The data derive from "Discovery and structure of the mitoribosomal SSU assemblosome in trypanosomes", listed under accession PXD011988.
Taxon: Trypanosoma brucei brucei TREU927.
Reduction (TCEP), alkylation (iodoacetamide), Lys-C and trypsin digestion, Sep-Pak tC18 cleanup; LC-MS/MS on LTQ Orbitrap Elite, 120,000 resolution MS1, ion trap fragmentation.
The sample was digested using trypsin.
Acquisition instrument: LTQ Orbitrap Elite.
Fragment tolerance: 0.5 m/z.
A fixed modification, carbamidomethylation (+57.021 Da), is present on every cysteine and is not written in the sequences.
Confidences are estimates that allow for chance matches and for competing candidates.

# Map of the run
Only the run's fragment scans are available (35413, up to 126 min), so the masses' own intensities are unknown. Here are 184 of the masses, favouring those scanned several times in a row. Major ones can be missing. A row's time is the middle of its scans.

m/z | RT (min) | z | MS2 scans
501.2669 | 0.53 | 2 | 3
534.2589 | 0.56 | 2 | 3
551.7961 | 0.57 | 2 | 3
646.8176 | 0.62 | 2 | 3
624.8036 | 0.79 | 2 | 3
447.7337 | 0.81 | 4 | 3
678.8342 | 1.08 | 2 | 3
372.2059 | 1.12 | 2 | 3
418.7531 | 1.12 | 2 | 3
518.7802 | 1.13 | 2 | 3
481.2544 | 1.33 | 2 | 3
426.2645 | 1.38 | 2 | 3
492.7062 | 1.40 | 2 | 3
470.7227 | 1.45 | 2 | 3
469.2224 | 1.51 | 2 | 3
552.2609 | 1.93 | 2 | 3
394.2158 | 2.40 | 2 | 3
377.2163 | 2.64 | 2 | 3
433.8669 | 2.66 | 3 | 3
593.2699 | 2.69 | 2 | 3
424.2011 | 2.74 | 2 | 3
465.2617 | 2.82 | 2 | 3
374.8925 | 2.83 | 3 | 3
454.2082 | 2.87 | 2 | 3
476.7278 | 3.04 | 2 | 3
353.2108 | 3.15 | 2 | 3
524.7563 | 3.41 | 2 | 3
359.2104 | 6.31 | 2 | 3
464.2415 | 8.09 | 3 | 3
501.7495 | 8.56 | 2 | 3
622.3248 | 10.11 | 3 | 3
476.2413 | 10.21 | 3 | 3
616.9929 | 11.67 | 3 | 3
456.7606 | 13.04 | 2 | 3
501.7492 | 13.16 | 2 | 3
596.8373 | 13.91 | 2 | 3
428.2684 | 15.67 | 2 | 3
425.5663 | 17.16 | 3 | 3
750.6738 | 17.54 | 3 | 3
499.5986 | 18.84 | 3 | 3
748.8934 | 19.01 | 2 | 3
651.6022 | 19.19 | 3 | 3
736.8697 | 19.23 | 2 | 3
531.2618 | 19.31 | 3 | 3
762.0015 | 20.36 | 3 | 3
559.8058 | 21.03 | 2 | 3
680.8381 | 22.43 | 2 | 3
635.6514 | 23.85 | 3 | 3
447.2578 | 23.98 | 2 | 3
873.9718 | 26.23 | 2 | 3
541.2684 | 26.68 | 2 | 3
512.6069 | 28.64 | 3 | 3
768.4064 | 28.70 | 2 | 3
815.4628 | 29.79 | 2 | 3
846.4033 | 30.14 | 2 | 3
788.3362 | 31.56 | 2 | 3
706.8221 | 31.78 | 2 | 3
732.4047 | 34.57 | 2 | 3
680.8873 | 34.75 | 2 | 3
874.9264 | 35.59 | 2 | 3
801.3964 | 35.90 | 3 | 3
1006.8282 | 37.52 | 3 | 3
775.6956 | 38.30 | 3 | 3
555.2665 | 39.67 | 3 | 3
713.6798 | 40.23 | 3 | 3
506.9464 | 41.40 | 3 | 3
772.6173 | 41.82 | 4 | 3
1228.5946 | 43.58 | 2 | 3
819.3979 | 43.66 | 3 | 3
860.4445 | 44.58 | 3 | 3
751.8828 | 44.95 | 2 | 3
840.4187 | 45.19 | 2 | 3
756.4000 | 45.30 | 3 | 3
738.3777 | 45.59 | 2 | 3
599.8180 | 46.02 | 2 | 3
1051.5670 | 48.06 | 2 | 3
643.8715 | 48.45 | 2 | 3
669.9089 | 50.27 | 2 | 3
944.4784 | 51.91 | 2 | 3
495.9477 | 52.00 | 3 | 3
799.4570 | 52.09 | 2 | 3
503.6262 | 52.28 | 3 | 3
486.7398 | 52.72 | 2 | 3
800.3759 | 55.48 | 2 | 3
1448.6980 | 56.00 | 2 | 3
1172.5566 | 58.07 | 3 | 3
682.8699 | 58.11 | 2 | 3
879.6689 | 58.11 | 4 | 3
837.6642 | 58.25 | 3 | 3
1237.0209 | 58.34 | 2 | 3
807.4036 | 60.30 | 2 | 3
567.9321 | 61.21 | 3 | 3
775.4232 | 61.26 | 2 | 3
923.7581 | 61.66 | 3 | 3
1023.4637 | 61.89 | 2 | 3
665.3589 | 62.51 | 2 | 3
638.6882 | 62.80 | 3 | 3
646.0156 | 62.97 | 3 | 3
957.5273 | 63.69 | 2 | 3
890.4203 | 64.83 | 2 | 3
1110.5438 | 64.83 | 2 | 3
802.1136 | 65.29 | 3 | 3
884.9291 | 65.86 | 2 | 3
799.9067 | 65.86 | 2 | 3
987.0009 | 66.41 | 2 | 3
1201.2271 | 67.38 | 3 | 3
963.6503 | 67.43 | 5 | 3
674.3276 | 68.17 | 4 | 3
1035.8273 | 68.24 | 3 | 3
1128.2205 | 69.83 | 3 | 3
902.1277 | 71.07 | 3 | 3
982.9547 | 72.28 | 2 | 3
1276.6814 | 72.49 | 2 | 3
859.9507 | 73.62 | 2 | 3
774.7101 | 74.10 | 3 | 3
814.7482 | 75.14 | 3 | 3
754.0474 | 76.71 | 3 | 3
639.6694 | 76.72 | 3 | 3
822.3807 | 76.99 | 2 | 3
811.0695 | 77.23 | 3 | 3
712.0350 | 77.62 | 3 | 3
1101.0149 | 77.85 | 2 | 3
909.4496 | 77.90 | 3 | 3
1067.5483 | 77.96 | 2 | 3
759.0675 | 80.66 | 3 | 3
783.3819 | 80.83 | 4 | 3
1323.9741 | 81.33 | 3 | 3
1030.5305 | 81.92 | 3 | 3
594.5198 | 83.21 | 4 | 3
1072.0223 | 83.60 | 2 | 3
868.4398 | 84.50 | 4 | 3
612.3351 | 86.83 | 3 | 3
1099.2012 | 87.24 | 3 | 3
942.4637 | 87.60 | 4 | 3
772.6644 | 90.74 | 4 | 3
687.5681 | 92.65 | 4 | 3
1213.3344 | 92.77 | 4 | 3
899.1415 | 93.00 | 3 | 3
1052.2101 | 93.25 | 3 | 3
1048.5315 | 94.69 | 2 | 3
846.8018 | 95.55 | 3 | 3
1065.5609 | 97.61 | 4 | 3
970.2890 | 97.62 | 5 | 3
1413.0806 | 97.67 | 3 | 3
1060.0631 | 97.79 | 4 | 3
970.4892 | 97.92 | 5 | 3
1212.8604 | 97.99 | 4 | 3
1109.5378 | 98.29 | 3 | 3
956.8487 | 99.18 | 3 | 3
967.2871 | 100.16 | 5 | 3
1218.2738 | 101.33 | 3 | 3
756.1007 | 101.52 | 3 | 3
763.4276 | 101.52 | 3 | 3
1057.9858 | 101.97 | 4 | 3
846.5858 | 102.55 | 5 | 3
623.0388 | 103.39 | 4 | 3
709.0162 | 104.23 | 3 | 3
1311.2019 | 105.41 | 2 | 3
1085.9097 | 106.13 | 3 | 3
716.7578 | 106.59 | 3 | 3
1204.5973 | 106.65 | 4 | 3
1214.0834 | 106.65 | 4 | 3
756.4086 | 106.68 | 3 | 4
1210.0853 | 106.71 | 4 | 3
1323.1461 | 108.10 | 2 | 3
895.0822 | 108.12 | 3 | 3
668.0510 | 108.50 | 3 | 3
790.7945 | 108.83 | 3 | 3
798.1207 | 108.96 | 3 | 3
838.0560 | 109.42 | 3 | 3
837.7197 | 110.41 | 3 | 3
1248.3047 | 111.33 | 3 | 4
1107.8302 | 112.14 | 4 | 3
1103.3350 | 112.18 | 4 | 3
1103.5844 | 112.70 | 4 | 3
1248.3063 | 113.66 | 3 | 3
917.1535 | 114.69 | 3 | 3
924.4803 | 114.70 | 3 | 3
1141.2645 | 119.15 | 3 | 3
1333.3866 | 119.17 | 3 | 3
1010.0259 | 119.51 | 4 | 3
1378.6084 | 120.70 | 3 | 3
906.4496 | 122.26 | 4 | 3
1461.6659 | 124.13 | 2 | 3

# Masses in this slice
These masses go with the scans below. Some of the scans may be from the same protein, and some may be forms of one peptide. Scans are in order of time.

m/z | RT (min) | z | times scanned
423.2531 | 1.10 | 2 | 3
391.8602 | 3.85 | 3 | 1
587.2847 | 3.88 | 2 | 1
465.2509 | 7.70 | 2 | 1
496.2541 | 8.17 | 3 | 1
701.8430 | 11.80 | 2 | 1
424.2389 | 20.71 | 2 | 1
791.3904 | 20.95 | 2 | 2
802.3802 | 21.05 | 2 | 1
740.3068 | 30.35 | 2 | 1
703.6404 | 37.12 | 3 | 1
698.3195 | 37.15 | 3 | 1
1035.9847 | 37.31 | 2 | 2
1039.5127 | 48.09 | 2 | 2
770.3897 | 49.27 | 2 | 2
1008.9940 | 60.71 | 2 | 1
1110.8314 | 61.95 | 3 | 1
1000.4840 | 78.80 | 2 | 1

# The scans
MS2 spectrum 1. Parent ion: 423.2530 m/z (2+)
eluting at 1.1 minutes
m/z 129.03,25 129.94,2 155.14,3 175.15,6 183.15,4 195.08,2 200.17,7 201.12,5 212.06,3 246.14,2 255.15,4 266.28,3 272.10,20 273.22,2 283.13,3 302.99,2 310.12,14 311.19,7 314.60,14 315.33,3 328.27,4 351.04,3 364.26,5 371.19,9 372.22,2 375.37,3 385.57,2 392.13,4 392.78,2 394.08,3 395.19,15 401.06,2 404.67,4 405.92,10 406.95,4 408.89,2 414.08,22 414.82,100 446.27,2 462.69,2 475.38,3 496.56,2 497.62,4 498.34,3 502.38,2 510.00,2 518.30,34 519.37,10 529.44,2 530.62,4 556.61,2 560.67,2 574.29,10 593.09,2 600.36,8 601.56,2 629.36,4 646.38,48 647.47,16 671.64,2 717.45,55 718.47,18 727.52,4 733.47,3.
Likeliest peptide: KAQFVPR (very strong)
Source protein: Uncharacterized protein (Tb07.13M20.300, Q57YB5)
Peak identities: 717.45 (y6); 646.38 (y5); 518.30 (y4); 414.08 (precursor-H2O^2); 272.10 (y2); 718.47 (y6 13C); 647.47 (y5 13C); 310.12 (b3-H2O); 519.37 (y4 13C); 574.29 (b5); 371.19 (y3); 200.17 (b2); 175.15 (y1); 183.15 (b2-NH3); 328.27 (b3); 255.15 (y2-NH3); 629.36 (y5-NH3); 475.38 (b4); 372.22 (y3 13C)

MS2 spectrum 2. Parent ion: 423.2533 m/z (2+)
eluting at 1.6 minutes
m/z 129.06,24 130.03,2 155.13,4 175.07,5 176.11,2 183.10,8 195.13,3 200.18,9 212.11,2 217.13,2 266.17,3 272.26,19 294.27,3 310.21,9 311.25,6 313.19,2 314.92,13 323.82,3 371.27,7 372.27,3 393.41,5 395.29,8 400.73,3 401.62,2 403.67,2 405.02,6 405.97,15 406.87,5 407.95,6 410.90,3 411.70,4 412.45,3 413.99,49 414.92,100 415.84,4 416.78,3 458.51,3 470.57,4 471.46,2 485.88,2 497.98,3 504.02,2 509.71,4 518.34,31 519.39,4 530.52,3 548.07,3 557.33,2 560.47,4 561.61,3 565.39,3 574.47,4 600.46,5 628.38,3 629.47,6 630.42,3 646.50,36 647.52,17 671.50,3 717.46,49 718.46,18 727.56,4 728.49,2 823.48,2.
The same precursor as scan 1. The peaks in common include that scan's b2, b5, y1, y2, y3, y4, y5 and y6.
Likeliest peptide: KAQFVPR (very strong)
Source protein: Uncharacterized protein (Tb07.13M20.300, Q57YB5)
Peak identities: 413.99 (precursor-H2O^2); 717.46 (y6); 646.50 (y5); 518.34 (y4); 272.26 (y2); 718.46 (y6 13C); 647.52 (y5 13C); 200.18 (b2); 310.21 (b3-H2O); 183.10 (b2-NH3); 371.27 (y3); 175.07 (y1); 519.39 (y4 13C); 574.47 (b5); 671.50 (b6); 557.33 (b5-NH3)

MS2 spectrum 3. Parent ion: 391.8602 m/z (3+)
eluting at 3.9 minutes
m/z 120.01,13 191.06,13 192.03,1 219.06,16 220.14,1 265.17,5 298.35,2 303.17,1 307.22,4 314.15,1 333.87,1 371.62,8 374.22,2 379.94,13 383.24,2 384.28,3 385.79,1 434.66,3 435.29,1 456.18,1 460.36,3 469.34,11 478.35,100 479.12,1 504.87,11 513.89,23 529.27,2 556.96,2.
Likeliest peptide: FASTTHPEQR (very strong)
Source protein: Uncharacterized protein (Tb07.13M20.300, Q57YB5)
Peak identities: 478.35 (y8^2); 513.89 (y9^2); 219.06 (b2); 191.06 (a2); 120.01 (imm F); 504.87 (y9-H2O^2); 469.34 (y8-H2O^2); 371.62 (b7^2); 265.17 (y4^2); 434.66 (y7^2); 384.28 (y6^2); 529.27 (y4)

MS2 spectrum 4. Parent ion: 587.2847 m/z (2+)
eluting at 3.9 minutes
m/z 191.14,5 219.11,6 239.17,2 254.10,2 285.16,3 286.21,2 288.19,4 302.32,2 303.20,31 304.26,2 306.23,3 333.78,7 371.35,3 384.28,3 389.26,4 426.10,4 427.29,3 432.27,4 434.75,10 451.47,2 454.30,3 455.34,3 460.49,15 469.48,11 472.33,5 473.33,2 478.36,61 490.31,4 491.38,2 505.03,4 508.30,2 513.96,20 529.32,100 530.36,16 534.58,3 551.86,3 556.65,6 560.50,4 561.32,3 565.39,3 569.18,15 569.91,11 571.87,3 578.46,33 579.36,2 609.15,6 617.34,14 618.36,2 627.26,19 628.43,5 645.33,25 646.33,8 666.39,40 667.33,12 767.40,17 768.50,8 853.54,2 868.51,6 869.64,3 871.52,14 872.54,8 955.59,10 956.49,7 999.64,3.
Same neutral mass as scan 3, at another charge and at about the same time. Recurring here: scan 3's b2, y4, y6^2, y7^2, y8^2 and y9^2.
Likeliest peptide: FASTTHPEQR (very strong)
Source protein: Uncharacterized protein (Tb07.13M20.300, Q57YB5)
Peak identities: 529.32 (y4); 478.36 (y8^2); 666.39 (y5); 578.46 (precursor-H2O^2); 303.20 (y2); 645.33 (b6); 513.96 (y9^2); 627.26 (b6-H2O); 767.40 (y6); 530.36 (y4 13C); 871.52 (b8); 617.34 (a6); 667.33 (y5 13C); 469.48 (y8-H2O^2); 434.75 (y7^2); 955.59 (y8); 872.54 (b8 13C); 646.33 (b6 13C); 768.50 (y6 13C); 333.78 (y5^2); 956.49 (y8 13C); 219.11 (b2); 868.51 (y7); 628.43 (b6-H2O 13C); 191.14 (a2); 389.26 (b4-H2O); 490.31 (b5-H2O); 288.19 (b3-H2O); 432.27 (y3); 384.28 (y6^2); 869.64 (y7 13C); 999.64 (b9); 306.23 (b3); 285.16 (y2-H2O); 508.30 (b5); 491.38 (b5-H2O 13C)

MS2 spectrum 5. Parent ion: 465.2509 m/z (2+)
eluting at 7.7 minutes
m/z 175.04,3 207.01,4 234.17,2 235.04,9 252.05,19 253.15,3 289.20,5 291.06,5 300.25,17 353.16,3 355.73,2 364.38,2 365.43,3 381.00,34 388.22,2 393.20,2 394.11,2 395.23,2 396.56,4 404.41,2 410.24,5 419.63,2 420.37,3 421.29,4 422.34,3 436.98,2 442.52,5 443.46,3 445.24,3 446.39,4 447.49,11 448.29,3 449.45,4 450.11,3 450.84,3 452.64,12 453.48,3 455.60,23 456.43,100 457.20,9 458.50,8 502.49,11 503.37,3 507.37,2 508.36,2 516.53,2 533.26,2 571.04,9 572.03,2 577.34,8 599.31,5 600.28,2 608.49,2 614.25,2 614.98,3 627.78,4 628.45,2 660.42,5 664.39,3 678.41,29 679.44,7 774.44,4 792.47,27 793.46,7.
Likeliest peptide: HNTLAAFR (very strong)
Source protein: Uncharacterized protein (Tb07.13M20.300, Q57YB5)
Peak identities: 456.43 (precursor-H2O^2); 678.41 (y6); 792.47 (y7); 252.05 (b2); 235.04 (b2-NH3); 577.34 (y5); 679.44 (y6 13C); 793.46 (y7 13C); 660.42 (y6-H2O); 774.44 (y7-H2O); 175.04 (y1); 353.16 (b3); 393.20 (y3)

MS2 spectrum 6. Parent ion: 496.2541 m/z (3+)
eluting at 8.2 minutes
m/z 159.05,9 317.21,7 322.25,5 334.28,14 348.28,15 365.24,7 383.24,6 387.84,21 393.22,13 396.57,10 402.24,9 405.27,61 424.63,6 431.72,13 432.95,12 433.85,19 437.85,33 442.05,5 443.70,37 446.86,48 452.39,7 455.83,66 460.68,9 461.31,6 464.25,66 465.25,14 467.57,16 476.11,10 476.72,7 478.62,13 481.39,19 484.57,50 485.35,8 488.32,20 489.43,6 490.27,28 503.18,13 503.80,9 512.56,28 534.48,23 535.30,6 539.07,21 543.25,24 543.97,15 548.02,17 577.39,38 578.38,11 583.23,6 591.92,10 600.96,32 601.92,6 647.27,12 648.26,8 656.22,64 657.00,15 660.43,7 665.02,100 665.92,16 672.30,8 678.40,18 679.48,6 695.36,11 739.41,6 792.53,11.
Compared with scan 5, the neutral mass is about 557.25 Da heavier. Shared peaks include that scan's y3, y5, y6 and y7.
Likeliest peptide: SAQDRHNTLAAFR (very strong)
Source protein: Uncharacterized protein (Tb07.13M20.300, Q57YB5)
Peak identities: 665.02 (y11^2); 455.83 (b8^2); 464.25 (y4); 405.27 (b7^2); 446.86 (b8-H2O^2); 577.39 (y5); 443.70 (y11^3); 600.96 (y10^2); 490.27 (precursor-H2O^3); 512.56 (b9^2); 543.25 (y9^2); 678.40 (y6); 548.02 (b10^2); 467.57 (y12^3); 348.28 (b6^2); 393.22 (y3); 792.53 (y7); 578.38 (y5 13C); 695.36 (b6); 402.24 (b4); 159.05 (b2); 660.43 (y6-H2O); 679.48 (y6 13C); 583.23 (b11^2); 322.25 (y2)

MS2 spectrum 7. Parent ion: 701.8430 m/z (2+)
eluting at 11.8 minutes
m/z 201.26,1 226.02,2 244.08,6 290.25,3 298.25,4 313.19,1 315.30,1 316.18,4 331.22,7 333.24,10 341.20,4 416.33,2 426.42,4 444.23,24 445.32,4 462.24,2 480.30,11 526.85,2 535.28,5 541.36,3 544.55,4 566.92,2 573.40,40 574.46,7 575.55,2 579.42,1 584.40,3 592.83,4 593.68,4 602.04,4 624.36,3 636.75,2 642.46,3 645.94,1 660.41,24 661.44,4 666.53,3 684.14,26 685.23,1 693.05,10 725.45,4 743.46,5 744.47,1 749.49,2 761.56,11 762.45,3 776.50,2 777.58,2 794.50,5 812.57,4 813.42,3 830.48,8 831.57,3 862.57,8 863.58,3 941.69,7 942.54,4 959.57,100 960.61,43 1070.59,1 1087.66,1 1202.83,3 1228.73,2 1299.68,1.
Likeliest peptide: LSDQPTTSPSVDR (very strong)
Source protein: Uncharacterized protein (Tb07.13M20.300, Q57YB5)
Peak identities: 959.57 (y9); 960.61 (y9 13C); 573.40 (y5); 660.41 (y6); 444.23 (b4); 480.30 (y9^2); 761.56 (y7); 693.05 (precursor-H2O^2); 830.48 (b8); 862.57 (y8); 941.69 (y9-H2O); 574.46 (y5 13C); 445.32 (b4 13C); 298.25 (b3-H2O); 426.42 (b4-H2O); 316.18 (b3); 661.44 (y6 13C); 544.55 (y10^2); 725.45 (b7-H2O); 592.83 (y11-H2O^2); 602.04 (y11^2); 812.57 (b8-H2O); 863.58 (y8 13C); 762.45 (y7 13C); 624.36 (b6-H2O); 831.57 (b8 13C); 290.25 (y2); 541.36 (b5); 201.26 (b2)

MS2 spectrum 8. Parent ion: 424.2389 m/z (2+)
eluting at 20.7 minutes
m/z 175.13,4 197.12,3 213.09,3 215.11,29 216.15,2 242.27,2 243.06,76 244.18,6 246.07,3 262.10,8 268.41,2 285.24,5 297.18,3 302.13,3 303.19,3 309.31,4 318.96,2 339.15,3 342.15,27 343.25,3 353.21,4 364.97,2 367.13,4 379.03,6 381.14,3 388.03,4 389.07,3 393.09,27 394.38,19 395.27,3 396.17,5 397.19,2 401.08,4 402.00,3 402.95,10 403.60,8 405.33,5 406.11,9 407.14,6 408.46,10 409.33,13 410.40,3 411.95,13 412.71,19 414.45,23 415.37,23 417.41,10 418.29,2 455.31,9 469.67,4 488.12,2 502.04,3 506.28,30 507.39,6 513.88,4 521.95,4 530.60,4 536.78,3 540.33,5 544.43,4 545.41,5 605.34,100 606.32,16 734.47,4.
Likeliest peptide: LEVLMSR (very strong)
Source protein: Mitochondrial import inner membrane translocase subunit (Tb07.22O10.130, Q57XQ4)
Peak identities: 605.34 (y5); 243.06 (b2); 506.28 (y4); 215.11 (a2); 393.09 (y3); 342.15 (b3); 415.37 (precursor-H2O^2); 606.32 (y5 13C); 455.31 (b4); 262.10 (y2); 507.39 (y4 13C); 175.13 (y1)

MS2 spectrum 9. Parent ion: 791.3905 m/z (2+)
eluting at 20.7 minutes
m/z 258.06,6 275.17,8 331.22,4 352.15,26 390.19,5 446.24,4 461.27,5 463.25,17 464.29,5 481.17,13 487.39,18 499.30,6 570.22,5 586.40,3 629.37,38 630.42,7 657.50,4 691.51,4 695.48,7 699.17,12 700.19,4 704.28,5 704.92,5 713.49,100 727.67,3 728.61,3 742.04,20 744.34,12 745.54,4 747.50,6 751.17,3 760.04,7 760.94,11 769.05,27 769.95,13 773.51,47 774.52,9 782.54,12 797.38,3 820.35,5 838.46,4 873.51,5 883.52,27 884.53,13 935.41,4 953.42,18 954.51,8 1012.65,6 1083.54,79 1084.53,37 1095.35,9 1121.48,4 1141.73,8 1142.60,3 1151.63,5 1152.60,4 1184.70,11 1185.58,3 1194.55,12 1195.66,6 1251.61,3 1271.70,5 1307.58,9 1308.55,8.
Likeliest peptide: VGPGSTPLEDPAADQK (very strong)
Source protein: Uncharacterized protein (Tb07.13M20.300, Q57YB5)
Peak identities: 713.49 (y14^2); 1083.54 (y10); 629.37 (y6); 1084.53 (y10 13C); 742.04 (y15^2); 953.42 (b10); 481.17 (b6-H2O); 782.54 (precursor-H2O^2); 744.34 (y7); 1184.70 (y11); 1307.58 (b14); 275.17 (y2); 954.51 (b10 13C); 1308.55 (b14 13C); 630.42 (y6 13C); 258.06 (y2-NH3); 499.30 (b6); 873.51 (y8); 1271.70 (y12); 390.19 (y3); 820.35 (b9-H2O); 461.27 (y4); 935.41 (b10-H2O); 691.51 (b8-H2O); 1121.48 (b12); 838.46 (b9); 1185.58 (y11 13C)

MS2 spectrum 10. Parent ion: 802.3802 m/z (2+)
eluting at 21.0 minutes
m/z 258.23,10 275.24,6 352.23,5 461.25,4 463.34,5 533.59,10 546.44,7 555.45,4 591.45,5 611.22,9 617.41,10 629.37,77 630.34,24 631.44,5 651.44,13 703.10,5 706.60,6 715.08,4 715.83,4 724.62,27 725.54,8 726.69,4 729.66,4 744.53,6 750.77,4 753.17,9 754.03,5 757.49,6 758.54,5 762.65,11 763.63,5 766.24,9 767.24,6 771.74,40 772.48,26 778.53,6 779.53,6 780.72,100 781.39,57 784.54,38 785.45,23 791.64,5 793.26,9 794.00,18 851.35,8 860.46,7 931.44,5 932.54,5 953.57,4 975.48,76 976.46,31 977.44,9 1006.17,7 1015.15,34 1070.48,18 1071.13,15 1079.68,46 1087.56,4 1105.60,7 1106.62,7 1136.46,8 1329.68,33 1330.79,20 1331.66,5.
Likeliest peptide: VGPGSTPLEDPAADQK + a sodium ion in place of a proton (+21.982 Da) (site open) (weak)
Source protein: Uncharacterized protein (Tb07.13M20.300, Q57YB5), if the peptide is right
Peak identities: 629.37 (y6); 975.48 (b10); 1329.68 (b14); 976.46 (b10 13C); 724.62 (y14^2); 630.34 (y6 13C); 1330.79 (b14 13C); 258.23 (y2-NH3); 753.17 (y15^2); 611.22 (y6-H2O); 793.26 (precursor-H2O^2); 860.46 (b9); 1105.60 (y10); 275.24 (y2); 744.53 (y7); 1087.56 (y10-H2O); 461.25 (y4)

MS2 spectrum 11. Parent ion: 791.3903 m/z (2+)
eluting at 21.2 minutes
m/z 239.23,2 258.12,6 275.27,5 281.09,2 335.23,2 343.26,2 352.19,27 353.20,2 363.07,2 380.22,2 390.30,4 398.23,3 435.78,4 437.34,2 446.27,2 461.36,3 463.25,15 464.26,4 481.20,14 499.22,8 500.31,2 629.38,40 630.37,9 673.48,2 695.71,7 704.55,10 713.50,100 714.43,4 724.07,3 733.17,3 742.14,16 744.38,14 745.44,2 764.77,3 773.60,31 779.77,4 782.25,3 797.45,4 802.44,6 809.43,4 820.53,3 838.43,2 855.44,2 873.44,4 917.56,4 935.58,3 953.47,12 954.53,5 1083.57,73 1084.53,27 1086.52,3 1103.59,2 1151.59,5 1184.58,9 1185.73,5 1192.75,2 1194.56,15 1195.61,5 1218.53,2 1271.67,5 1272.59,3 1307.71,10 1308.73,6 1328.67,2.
The same precursor as scan 9 and at about the same time. Shared peaks include that scan's y6, y7, y8, y10, y11, y12, y14^2 and y15^2.
Likeliest peptide: VGPGSTPLEDPAADQK (very strong)
Source protein: Uncharacterized protein (Tb07.13M20.300, Q57YB5)
Peak identities: 713.50 (y14^2); 1083.57 (y10); 629.38 (y6); 1084.53 (y10 13C); 742.14 (y15^2); 481.20 (b6-H2O); 744.38 (y7); 953.47 (b10); 704.55 (y14-H2O^2); 1307.71 (b14); 630.37 (y6 13C); 1184.58 (y11); 499.22 (b6); 258.12 (y2-NH3); 1308.73 (b14 13C); 954.53 (b10 13C); 1185.73 (y11 13C); 1271.67 (y12); 275.27 (y2); 873.44 (y8); 390.30 (y3); 398.23 (b5); 935.58 (b10-H2O); 1272.59 (y12 13C); 820.53 (b9-H2O); 461.36 (y4); 745.44 (y7 13C); 1192.75 (b13); 838.43 (b9); 437.34 (y8^2); 380.22 (b5-H2O); 1103.59 (b12-H2O); 1328.67 (y13); 855.44 (y8-H2O); 500.31 (b6 13C)

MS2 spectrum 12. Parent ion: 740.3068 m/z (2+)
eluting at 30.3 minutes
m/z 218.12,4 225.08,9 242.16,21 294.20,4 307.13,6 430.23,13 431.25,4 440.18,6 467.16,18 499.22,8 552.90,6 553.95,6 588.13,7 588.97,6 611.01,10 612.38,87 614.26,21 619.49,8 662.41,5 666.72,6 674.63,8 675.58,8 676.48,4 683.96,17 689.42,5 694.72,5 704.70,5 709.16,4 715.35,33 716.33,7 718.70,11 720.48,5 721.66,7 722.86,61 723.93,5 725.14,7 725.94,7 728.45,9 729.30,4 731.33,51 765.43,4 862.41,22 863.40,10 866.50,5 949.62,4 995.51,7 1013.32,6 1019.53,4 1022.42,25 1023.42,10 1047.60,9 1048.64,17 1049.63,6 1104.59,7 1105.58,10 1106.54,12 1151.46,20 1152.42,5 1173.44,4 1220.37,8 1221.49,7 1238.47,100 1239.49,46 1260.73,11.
Likeliest peptide: LQSECFTFCCK (very strong)
Source protein: Mitochondrial import inner membrane translocase subunit (Tb07.22O10.130, Q57XQ4)
Peak identities: 1238.47 (y9); 731.33 (precursor-H2O^2); 1239.49 (y9 13C); 715.35 (y5); 1022.42 (y7); 862.41 (y6); 614.26 (y4); 242.16 (b2); 1151.46 (y8); 467.16 (y3); 683.96 (y10^2); 430.23 (a4); 1023.42 (y7 13C); 863.40 (y6 13C); 225.08 (b2-NH3); 1220.37 (y9-H2O); 716.33 (y5 13C); 995.51 (b8-H2O); 307.13 (y2); 1013.32 (b8); 440.18 (b4-H2O); 866.50 (b7); 1152.42 (y8 13C); 765.43 (b6); 1173.44 (b9)

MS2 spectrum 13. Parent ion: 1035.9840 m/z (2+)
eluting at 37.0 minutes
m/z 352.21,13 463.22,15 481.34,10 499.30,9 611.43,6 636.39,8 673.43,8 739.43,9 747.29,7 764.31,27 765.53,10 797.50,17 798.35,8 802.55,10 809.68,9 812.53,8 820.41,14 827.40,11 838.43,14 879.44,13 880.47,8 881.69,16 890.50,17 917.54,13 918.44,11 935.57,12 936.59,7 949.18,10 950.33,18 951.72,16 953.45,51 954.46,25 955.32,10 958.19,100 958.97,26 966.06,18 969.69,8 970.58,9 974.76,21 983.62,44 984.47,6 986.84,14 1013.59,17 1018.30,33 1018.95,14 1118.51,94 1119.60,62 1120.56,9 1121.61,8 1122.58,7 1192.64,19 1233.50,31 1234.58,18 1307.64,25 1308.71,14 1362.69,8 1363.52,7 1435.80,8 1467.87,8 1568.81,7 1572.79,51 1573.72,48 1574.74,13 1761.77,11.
Compared with scan 9, the neutral mass is about 489.19 Da heavier. The peaks in common include scan 9's b6, b9, b10 and b14. Shifted by that mass: that scan's y2 to 764.31 (y6 here), y3 to 879.44 (y7 here), y4 to 950.33 (y8 here), y6 to 1118.51 (y10 here), y7 to 1233.50 (y11 here).
Likeliest peptide: VGPGSTPLEDPAADQKSEWS (very strong)
Source protein: Uncharacterized protein (Tb07.13M20.300, Q57YB5)
Peak identities: 958.19 (y18^2); 1118.51 (y10); 1119.60 (y10 13C); 1572.79 (y14); 953.45 (b10); 1573.72 (y14 13C); 983.62 (b19^2); 1233.50 (y11); 764.31 (y6); 1307.64 (b14); 954.46 (b10 13C); 1192.64 (b13); 950.33 (y8); 1234.58 (y11 13C); 890.50 (b18^2); 820.41 (b9-H2O); 838.43 (b9); 1308.71 (b14 13C); 879.44 (y7); 1761.77 (b18-H2O); 481.34 (b6-H2O); 499.30 (b6); 1435.80 (b15); 1362.69 (y12); 880.47 (y7 13C); 636.39 (y5); 1363.52 (y12 13C); 747.29 (y6-NH3)

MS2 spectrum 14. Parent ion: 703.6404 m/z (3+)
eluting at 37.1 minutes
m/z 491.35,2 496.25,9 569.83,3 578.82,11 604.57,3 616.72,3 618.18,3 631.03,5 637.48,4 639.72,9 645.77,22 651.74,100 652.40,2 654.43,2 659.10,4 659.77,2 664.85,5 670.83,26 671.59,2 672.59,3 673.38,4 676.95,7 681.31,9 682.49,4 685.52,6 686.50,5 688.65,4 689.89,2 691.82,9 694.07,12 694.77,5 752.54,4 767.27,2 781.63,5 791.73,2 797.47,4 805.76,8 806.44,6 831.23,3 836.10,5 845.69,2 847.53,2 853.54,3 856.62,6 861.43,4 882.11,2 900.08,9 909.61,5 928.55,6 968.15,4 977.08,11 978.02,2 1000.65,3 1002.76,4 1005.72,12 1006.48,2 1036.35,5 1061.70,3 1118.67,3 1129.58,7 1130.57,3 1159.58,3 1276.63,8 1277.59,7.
Likeliest peptide: VGPGSTPLEDPAADQKSEWS plus a calcium ion in place of two protons (+37.947 Da), site not determined (strong)
Source protein: Uncharacterized protein (Tb07.13M20.300, Q57YB5)
Peak identities: 1005.72 (y19^2); 977.08 (y18^2); 900.08 (y16^2); 681.31 (a8); 691.82 (y12-H2O^2); 496.25 (b10^2); 928.55 (y17^2); 1159.58 (b12)

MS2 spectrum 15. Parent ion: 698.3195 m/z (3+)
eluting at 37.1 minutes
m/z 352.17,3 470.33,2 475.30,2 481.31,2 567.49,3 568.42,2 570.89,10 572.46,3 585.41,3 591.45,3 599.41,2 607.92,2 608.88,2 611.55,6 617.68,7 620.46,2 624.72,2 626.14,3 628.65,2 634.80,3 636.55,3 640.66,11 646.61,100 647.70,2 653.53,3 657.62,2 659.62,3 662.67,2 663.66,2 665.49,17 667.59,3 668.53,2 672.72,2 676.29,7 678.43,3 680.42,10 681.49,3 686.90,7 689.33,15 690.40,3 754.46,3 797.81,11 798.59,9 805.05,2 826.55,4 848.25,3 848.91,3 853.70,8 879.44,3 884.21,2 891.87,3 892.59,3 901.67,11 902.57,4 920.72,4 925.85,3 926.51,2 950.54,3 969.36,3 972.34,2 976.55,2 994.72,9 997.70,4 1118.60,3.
Relative to scan 13, this peptide measures about 21.98 Da heavier. Shared peaks include that scan's y7, y8 and y10. Shifted by that mass, divided by the ion's charge: scan 13's b18^2 to 901.67, b19^2 to 994.72.
Likeliest peptide: VGPGSTPLEDPAADQKSEWS plus a sodium ion in place of a proton (+21.982 Da), site not determined (strong)
Source protein: Uncharacterized protein (Tb07.13M20.300, Q57YB5)
Peak identities: 665.49 (b14^2); 797.81 (y14^2); 901.67 (b18^2); 994.72 (b19^2); 879.44 (y7); 891.87 (y16^2); 1118.60 (y10); 950.54 (y8)

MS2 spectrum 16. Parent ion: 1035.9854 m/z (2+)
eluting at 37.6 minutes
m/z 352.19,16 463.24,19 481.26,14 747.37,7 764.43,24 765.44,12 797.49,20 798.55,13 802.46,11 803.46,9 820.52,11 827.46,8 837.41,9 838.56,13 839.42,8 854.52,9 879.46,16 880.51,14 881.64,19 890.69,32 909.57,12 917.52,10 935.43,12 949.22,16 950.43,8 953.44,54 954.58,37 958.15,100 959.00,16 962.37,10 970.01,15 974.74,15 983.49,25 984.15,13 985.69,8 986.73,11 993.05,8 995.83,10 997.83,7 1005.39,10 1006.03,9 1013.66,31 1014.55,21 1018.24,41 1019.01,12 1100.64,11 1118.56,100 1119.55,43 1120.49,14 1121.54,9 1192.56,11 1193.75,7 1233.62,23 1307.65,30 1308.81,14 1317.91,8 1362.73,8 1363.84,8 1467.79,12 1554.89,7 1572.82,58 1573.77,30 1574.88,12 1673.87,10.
Same precursor as scan 13. Recurring here: that scan's b19^2, y6, y7, y10, y11, y12, y14 and y18^2.
Likeliest peptide: VGPGSTPLEDPAADQKSEWS (very strong)
Source protein: Uncharacterized protein (Tb07.13M20.300, Q57YB5)
Peak identities: 1118.56 (y10); 958.15 (y18^2); 1572.82 (y14); 953.44 (b10); 1119.55 (y10 13C); 954.58 (b10 13C); 890.69 (b18^2); 1307.65 (b14); 1573.77 (y14 13C); 983.49 (b19^2); 764.43 (y6); 1233.62 (y11); 879.46 (y7); 1308.81 (b14 13C); 481.26 (b6-H2O); 838.56 (b9); 935.43 (b10-H2O); 909.57 (y17^2); 765.44 (y6 13C); 986.73 (y19^2); 1192.56 (b13); 1100.64 (y10-H2O); 820.52 (b9-H2O); 1673.87 (y15); 837.41 (y15^2); 1362.73 (y12); 839.42 (b9 13C); 1363.84 (y12 13C); 747.37 (y6-NH3); 1554.89 (y14-H2O); 1193.75 (b13 13C)

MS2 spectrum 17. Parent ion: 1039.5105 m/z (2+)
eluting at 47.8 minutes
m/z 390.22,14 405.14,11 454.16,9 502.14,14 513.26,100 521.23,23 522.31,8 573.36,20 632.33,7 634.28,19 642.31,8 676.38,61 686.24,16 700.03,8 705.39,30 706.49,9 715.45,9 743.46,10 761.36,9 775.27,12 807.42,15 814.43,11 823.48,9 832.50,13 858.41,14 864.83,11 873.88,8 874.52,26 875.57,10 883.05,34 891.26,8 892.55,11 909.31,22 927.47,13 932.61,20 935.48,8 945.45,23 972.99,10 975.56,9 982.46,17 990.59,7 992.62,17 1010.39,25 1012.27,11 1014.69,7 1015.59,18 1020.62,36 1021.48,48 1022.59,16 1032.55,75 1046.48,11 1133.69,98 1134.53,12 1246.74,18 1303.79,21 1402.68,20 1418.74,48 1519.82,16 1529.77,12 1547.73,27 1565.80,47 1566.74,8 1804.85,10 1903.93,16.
Likeliest peptide: DVVTGSTN[+0.9840]GLTPQMYPAAVR (very strong)
Source protein: Uncharacterized protein (Tb07.13M20.300, Q57YB5)
Peak identities: 513.26 (y5); 1133.69 (y10); 1032.55 (y9); 676.38 (y6); 1418.74 (y13); 1565.80 (b15); 883.05 (y17^2); 1547.73 (b15-H2O); 945.45 (b10); 1303.79 (y12); 1402.68 (b14); 932.61 (y18^2); 1246.74 (y11); 1015.59 (y9-NH3); 1519.82 (y14); 1903.93 (b19); 807.42 (y7); 832.50 (b9 or y16^2); 927.47 (b10-H2O); 1134.53 (y10 13C); 775.27 (b8); 814.43 (b9-H2O); 1046.48 (b11); 972.99 (y19-H2O^2); 1804.85 (b18); 823.48 (y16-H2O^2); 454.16 (b5-H2O); 935.48 (y8); 642.31 (b7-H2O); 1566.74 (b15 13C); 632.33 (a7); 1014.69 (y9-H2O)

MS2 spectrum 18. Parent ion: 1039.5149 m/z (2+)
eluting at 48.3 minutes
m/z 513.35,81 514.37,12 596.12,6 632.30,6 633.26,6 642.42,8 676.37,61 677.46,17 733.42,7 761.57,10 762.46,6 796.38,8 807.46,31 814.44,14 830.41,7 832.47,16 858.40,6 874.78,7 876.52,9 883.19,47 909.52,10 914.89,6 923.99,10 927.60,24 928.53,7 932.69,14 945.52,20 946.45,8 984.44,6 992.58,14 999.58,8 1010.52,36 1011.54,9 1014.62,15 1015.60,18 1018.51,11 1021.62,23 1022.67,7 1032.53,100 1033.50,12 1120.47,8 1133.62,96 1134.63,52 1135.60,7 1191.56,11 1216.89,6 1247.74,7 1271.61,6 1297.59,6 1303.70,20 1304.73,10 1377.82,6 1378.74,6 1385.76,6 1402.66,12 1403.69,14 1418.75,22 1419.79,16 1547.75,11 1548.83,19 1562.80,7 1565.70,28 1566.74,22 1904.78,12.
The same precursor as scan 17. The peaks in common include scan 17's y6, y7, y9, y10, y12, y13, y17^2 and y18^2.
Likeliest peptide: DVVTGSTN[+0.9840]GLTPQMYPAAVR (strong)
Source protein: Uncharacterized protein (Tb07.13M20.300, Q57YB5)
Peak identities: 1032.53 (y9); 1133.62 (y10); 513.35 (y5); 676.37 (y6); 1134.63 (y10 13C); 883.19 (y17^2); 807.46 (y7); 1565.70 (b15); 1418.75 (y13); 1566.74 (b15 13C); 945.52 (b10); 1303.70 (y12); 1015.60 (y9-NH3); 677.46 (y6 13C); 1419.79 (y13 13C); 832.47 (b9 or y16^2); 1014.62 (y9-H2O); 932.69 (y18^2); 814.44 (b9-H2O); 1402.66 (b14); 1033.50 (y9 13C); 514.37 (y5 13C); 1547.75 (b15-H2O); 1018.51 (a11); 1304.73 (y12 13C); 946.45 (b10 13C); 642.42 (b7-H2O); 1385.76 (b14-NH3); 632.30 (a7); 1271.61 (b13)

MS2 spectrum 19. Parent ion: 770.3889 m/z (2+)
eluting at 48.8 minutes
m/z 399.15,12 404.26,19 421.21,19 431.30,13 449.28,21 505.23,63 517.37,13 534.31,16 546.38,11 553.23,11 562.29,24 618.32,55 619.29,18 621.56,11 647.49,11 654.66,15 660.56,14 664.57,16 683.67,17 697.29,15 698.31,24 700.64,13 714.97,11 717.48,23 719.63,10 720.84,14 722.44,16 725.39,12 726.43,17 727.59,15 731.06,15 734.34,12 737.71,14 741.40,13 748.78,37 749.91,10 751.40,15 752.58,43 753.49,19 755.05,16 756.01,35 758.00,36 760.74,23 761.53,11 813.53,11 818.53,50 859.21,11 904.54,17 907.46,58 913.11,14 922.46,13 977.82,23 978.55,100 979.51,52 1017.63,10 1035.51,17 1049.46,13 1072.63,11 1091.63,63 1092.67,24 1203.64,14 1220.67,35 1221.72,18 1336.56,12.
Likeliest peptide: YGVELCTVLTAEGK (very strong)
Source protein: Uncharacterized protein (Tb07.13M20.300, Q57YB5)
Peak identities: 978.55 (y9); 505.23 (y5); 1091.63 (y10); 618.32 (y6); 979.51 (y9 13C); 818.53 (y8); 1220.67 (y11); 562.29 (b5); 1092.67 (y10 13C); 717.48 (y7); 449.28 (b4); 421.21 (a4); 404.26 (y4); 619.29 (y6 13C); 1221.72 (y11 13C); 1035.51 (b9); 904.54 (b8-H2O); 534.31 (a5); 722.44 (b6); 660.56 (y12^2); 1203.64 (y11-NH3); 431.30 (b4-H2O); 922.46 (b8); 1336.56 (b12); 546.38 (y10^2); 1017.63 (b9-H2O)

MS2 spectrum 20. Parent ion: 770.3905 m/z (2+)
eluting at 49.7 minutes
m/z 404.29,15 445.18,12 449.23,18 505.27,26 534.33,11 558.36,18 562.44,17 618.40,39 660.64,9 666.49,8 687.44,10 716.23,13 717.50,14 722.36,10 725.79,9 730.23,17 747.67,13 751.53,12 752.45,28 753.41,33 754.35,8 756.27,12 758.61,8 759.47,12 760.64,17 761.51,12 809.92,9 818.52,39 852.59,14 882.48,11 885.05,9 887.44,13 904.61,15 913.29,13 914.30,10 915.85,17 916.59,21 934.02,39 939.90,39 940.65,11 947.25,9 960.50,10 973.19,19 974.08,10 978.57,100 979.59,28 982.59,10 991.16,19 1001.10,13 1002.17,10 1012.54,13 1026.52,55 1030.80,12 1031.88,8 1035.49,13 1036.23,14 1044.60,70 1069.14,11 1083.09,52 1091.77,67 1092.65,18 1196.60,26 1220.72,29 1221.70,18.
Same precursor as scan 19. The peaks in common include that scan's y5, y6, y7, y8, y9, y10, y11 and y12^2.
Likeliest peptide: YGVELCTVLTAEGK (very strong)
Source protein: Uncharacterized protein (Tb07.13M20.300, Q57YB5)
Peak identities: 978.57 (y9); 1091.77 (y10); 618.40 (y6); 818.52 (y8); 1220.72 (y11); 979.59 (y9 13C); 505.27 (y5); 1221.70 (y11 13C); 1092.65 (y10 13C); 449.23 (b4); 562.44 (b5); 404.29 (y4); 717.50 (y7); 1035.49 (b9); 534.33 (a5); 960.50 (y9-H2O); 722.36 (b6); 660.64 (y12^2)

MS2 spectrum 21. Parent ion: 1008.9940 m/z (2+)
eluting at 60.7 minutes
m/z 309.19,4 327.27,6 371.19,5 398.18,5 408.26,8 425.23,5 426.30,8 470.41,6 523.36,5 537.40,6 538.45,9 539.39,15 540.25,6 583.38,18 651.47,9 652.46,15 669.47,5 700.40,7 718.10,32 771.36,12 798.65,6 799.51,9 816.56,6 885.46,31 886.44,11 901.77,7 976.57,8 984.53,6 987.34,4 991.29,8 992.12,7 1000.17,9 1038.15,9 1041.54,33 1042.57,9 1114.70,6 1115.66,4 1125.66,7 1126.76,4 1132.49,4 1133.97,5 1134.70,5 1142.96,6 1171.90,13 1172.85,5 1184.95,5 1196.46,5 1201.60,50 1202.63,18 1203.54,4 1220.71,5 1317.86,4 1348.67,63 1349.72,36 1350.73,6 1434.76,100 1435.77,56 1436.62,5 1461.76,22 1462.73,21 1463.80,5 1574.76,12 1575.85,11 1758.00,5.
Likeliest peptide: QSQVLLFCGVNAYEFGGK (very strong)
Source protein: Uncharacterized protein (Tb07.13M20.300, Q57YB5)
Peak identities: 1348.67 (y12); 1201.60 (y11); 1349.72 (y12 13C); 1041.54 (y10); 885.46 (y8); 1461.76 (y13); 1202.63 (y11 13C); 652.46 (b6-NH3); 539.39 (b5-NH3); 1574.76 (y14); 771.36 (y7); 886.44 (y8 13C); 1575.85 (y14 13C); 651.47 (b6-H2O); 799.51 (b7-NH3); 538.45 (b5-H2O); 1000.17 (precursor-H2O^2); 1042.57 (y10 13C); 408.26 (y4); 976.57 (b8); 426.30 (b4-NH3); 700.40 (y6); 327.27 (b3-NH3); 1114.70 (b10-H2O); 537.40 (y5); 816.56 (b7); 984.53 (y9); 540.25 (b5-NH3 13C); 669.47 (b6); 425.23 (b4-H2O); 1132.49 (b10); 1317.86 (b12)

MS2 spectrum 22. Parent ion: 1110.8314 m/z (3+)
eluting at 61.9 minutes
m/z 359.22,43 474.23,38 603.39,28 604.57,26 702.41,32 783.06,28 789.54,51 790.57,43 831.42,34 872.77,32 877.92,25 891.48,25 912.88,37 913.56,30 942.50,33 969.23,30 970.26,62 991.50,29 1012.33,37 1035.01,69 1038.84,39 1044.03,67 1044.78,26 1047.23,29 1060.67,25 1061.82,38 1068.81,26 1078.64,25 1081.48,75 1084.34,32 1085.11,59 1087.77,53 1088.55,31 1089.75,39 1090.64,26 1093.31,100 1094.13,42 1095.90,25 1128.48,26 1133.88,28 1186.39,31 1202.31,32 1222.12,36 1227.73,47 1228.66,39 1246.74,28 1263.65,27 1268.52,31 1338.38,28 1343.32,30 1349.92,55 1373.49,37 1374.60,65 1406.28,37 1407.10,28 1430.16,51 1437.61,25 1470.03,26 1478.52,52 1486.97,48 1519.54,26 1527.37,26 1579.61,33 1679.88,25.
Likeliest peptide: CVVN[+0.9840]GTGAAESVVFDTANCNGTNTTSVEDALR (very weak) / CVVNGTGAAESVVFDTANCN[+0.9840]GTNTTSVEDALR (very weak) / CVVNGTGAAESVVFDTAN[+0.9840]CNGTNTTSVEDALR (very weak)
The site of the modification is ambiguous.
Source protein: Uncharacterized protein (Tb07.13M20.300, Q57YB5), if the peptide is right
Peak identities for the leading candidate: 1093.31 (y20^2); 970.26 (y18^2); 1349.92 (y26^2); 789.54 (y7); 1486.97 (y29^2 or b29^2); 359.22 (y3 or b3); 474.23 (y4 or b4); 912.88 (y17^2); 831.42 (b9); 702.41 (y6); 1186.39 (y22^2); 991.50 (y9); 1047.23 (b11); 603.39 (y5); 1246.74 (y12-NH3); 1263.65 (y12); 1527.37 (y30-H2O^2); 1128.48 (b12-H2O); 1679.88 (b17)

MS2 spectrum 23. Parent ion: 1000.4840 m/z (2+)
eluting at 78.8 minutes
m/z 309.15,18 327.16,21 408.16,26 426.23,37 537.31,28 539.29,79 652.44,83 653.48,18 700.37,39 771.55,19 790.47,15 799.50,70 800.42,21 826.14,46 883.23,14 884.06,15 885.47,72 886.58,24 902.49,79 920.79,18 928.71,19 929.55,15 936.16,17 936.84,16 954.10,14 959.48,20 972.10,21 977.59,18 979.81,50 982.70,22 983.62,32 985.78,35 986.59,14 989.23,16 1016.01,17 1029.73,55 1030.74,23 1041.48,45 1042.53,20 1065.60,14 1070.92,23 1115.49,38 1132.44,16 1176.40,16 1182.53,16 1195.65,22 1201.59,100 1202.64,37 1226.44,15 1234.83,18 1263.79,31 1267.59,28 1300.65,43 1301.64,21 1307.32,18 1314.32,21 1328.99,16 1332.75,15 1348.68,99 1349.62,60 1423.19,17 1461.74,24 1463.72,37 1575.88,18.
Compared with scan 21, the neutral mass is about 17.02 Da lighter. The peaks in common include scan 21's y5, y6, y8, y10, y11, y12 and y13. Shifted by that mass: that scan's b6 to 652.44, b7 to 799.50, b8 to 959.48, b10 to 1115.49, b12 to 1300.65.
Likeliest peptide: [-17.0265]-QSQVLLFCGVNAYEFGGK (very strong)
Source protein: Uncharacterized protein (Tb07.13M20.300, Q57YB5)
Peak identities: 1201.59 (y11); 1348.68 (y12); 652.44 (b6); 539.29 (b5); 885.47 (y8); 799.50 (b7); 1349.62 (y12 13C); 1041.48 (y10); 1300.65 (b12); 700.37 (y6); 1115.49 (b10); 1202.64 (y11 13C); 426.23 (b4); 1463.72 (b13); 537.31 (y5); 408.16 (b4-H2O or y4); 886.58 (y8 13C); 1461.74 (y13); 1301.64 (b12 13C); 327.16 (b3); 800.42 (b7 13C); 959.48 (b8); 1042.53 (y10 13C); 771.55 (y7 or a7); 653.48 (b6 13C); 309.15 (b3-H2O); 936.16 (y17-H2O^2)

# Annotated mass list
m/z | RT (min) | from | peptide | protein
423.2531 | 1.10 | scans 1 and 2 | KAQFVPR | Tb07.13M20.300
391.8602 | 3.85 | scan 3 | FASTTHPEQR | Tb07.13M20.300
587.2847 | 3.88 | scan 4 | FASTTHPEQR | Tb07.13M20.300
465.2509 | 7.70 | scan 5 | HNTLAAFR | Tb07.13M20.300
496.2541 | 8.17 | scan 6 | SAQDRHNTLAAFR | Tb07.13M20.300
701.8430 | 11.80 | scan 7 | LSDQPTTSPSVDR | Tb07.13M20.300
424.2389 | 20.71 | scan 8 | LEVLMSR | Tb07.22O10.130
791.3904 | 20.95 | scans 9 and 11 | VGPGSTPLEDPAADQK | Tb07.13M20.300
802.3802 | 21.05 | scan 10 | VGPGSTPLEDPAADQK and a sodium ion in place of a proton (+21.982 Da), position not fixed by the fragments (only a guess) | Tb07.13M20.300, if the peptide is right
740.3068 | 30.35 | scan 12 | LQSECFTFCCK | Tb07.22O10.130
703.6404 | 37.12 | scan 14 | VGPGSTPLEDPAADQKSEWS + a calcium ion in place of two protons (+37.947 Da) (site open) | Tb07.13M20.300
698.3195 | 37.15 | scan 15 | VGPGSTPLEDPAADQKSEWS and a sodium ion in place of a proton (+21.982 Da), position not fixed by the fragments | Tb07.13M20.300
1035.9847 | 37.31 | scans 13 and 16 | VGPGSTPLEDPAADQKSEWS | Tb07.13M20.300
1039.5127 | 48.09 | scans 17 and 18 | DVVTGSTN[+0.9840]GLTPQMYPAAVR | Tb07.13M20.300
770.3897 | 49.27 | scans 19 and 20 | YGVELCTVLTAEGK | Tb07.13M20.300
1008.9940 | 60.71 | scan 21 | QSQVLLFCGVNAYEFGGK | Tb07.13M20.300
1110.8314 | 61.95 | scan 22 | CVVN[+0.9840]GTGAAESVVFDTANCNGTNTTSVEDALR (only a guess) | Tb07.13M20.300, if the peptide is right
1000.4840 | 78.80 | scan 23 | [-17.0265]-QSQVLLFCGVNAYEFGGK | Tb07.13M20.300

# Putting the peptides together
- Scans 1, 2, 3, 4, 5, 6, 7, 9, 11, 13, 14, 15, 16, 17, 18, 19, 20, 21 and 23: 10 peptides of Uncharacterized protein (Tb07.13M20.300, Q57YB5). These scans cover residues 958-991, 1043-1055, 1062-1079 and 1116-1165 of its 1165 residues. Scans 10 and 22 may belong here too.
- Scans 8 and 12: 2 peptides of Mitochondrial import inner membrane translocase subunit (Tb07.22O10.130, Q57XQ4). These scans cover residues 12-29 of its 78 residues.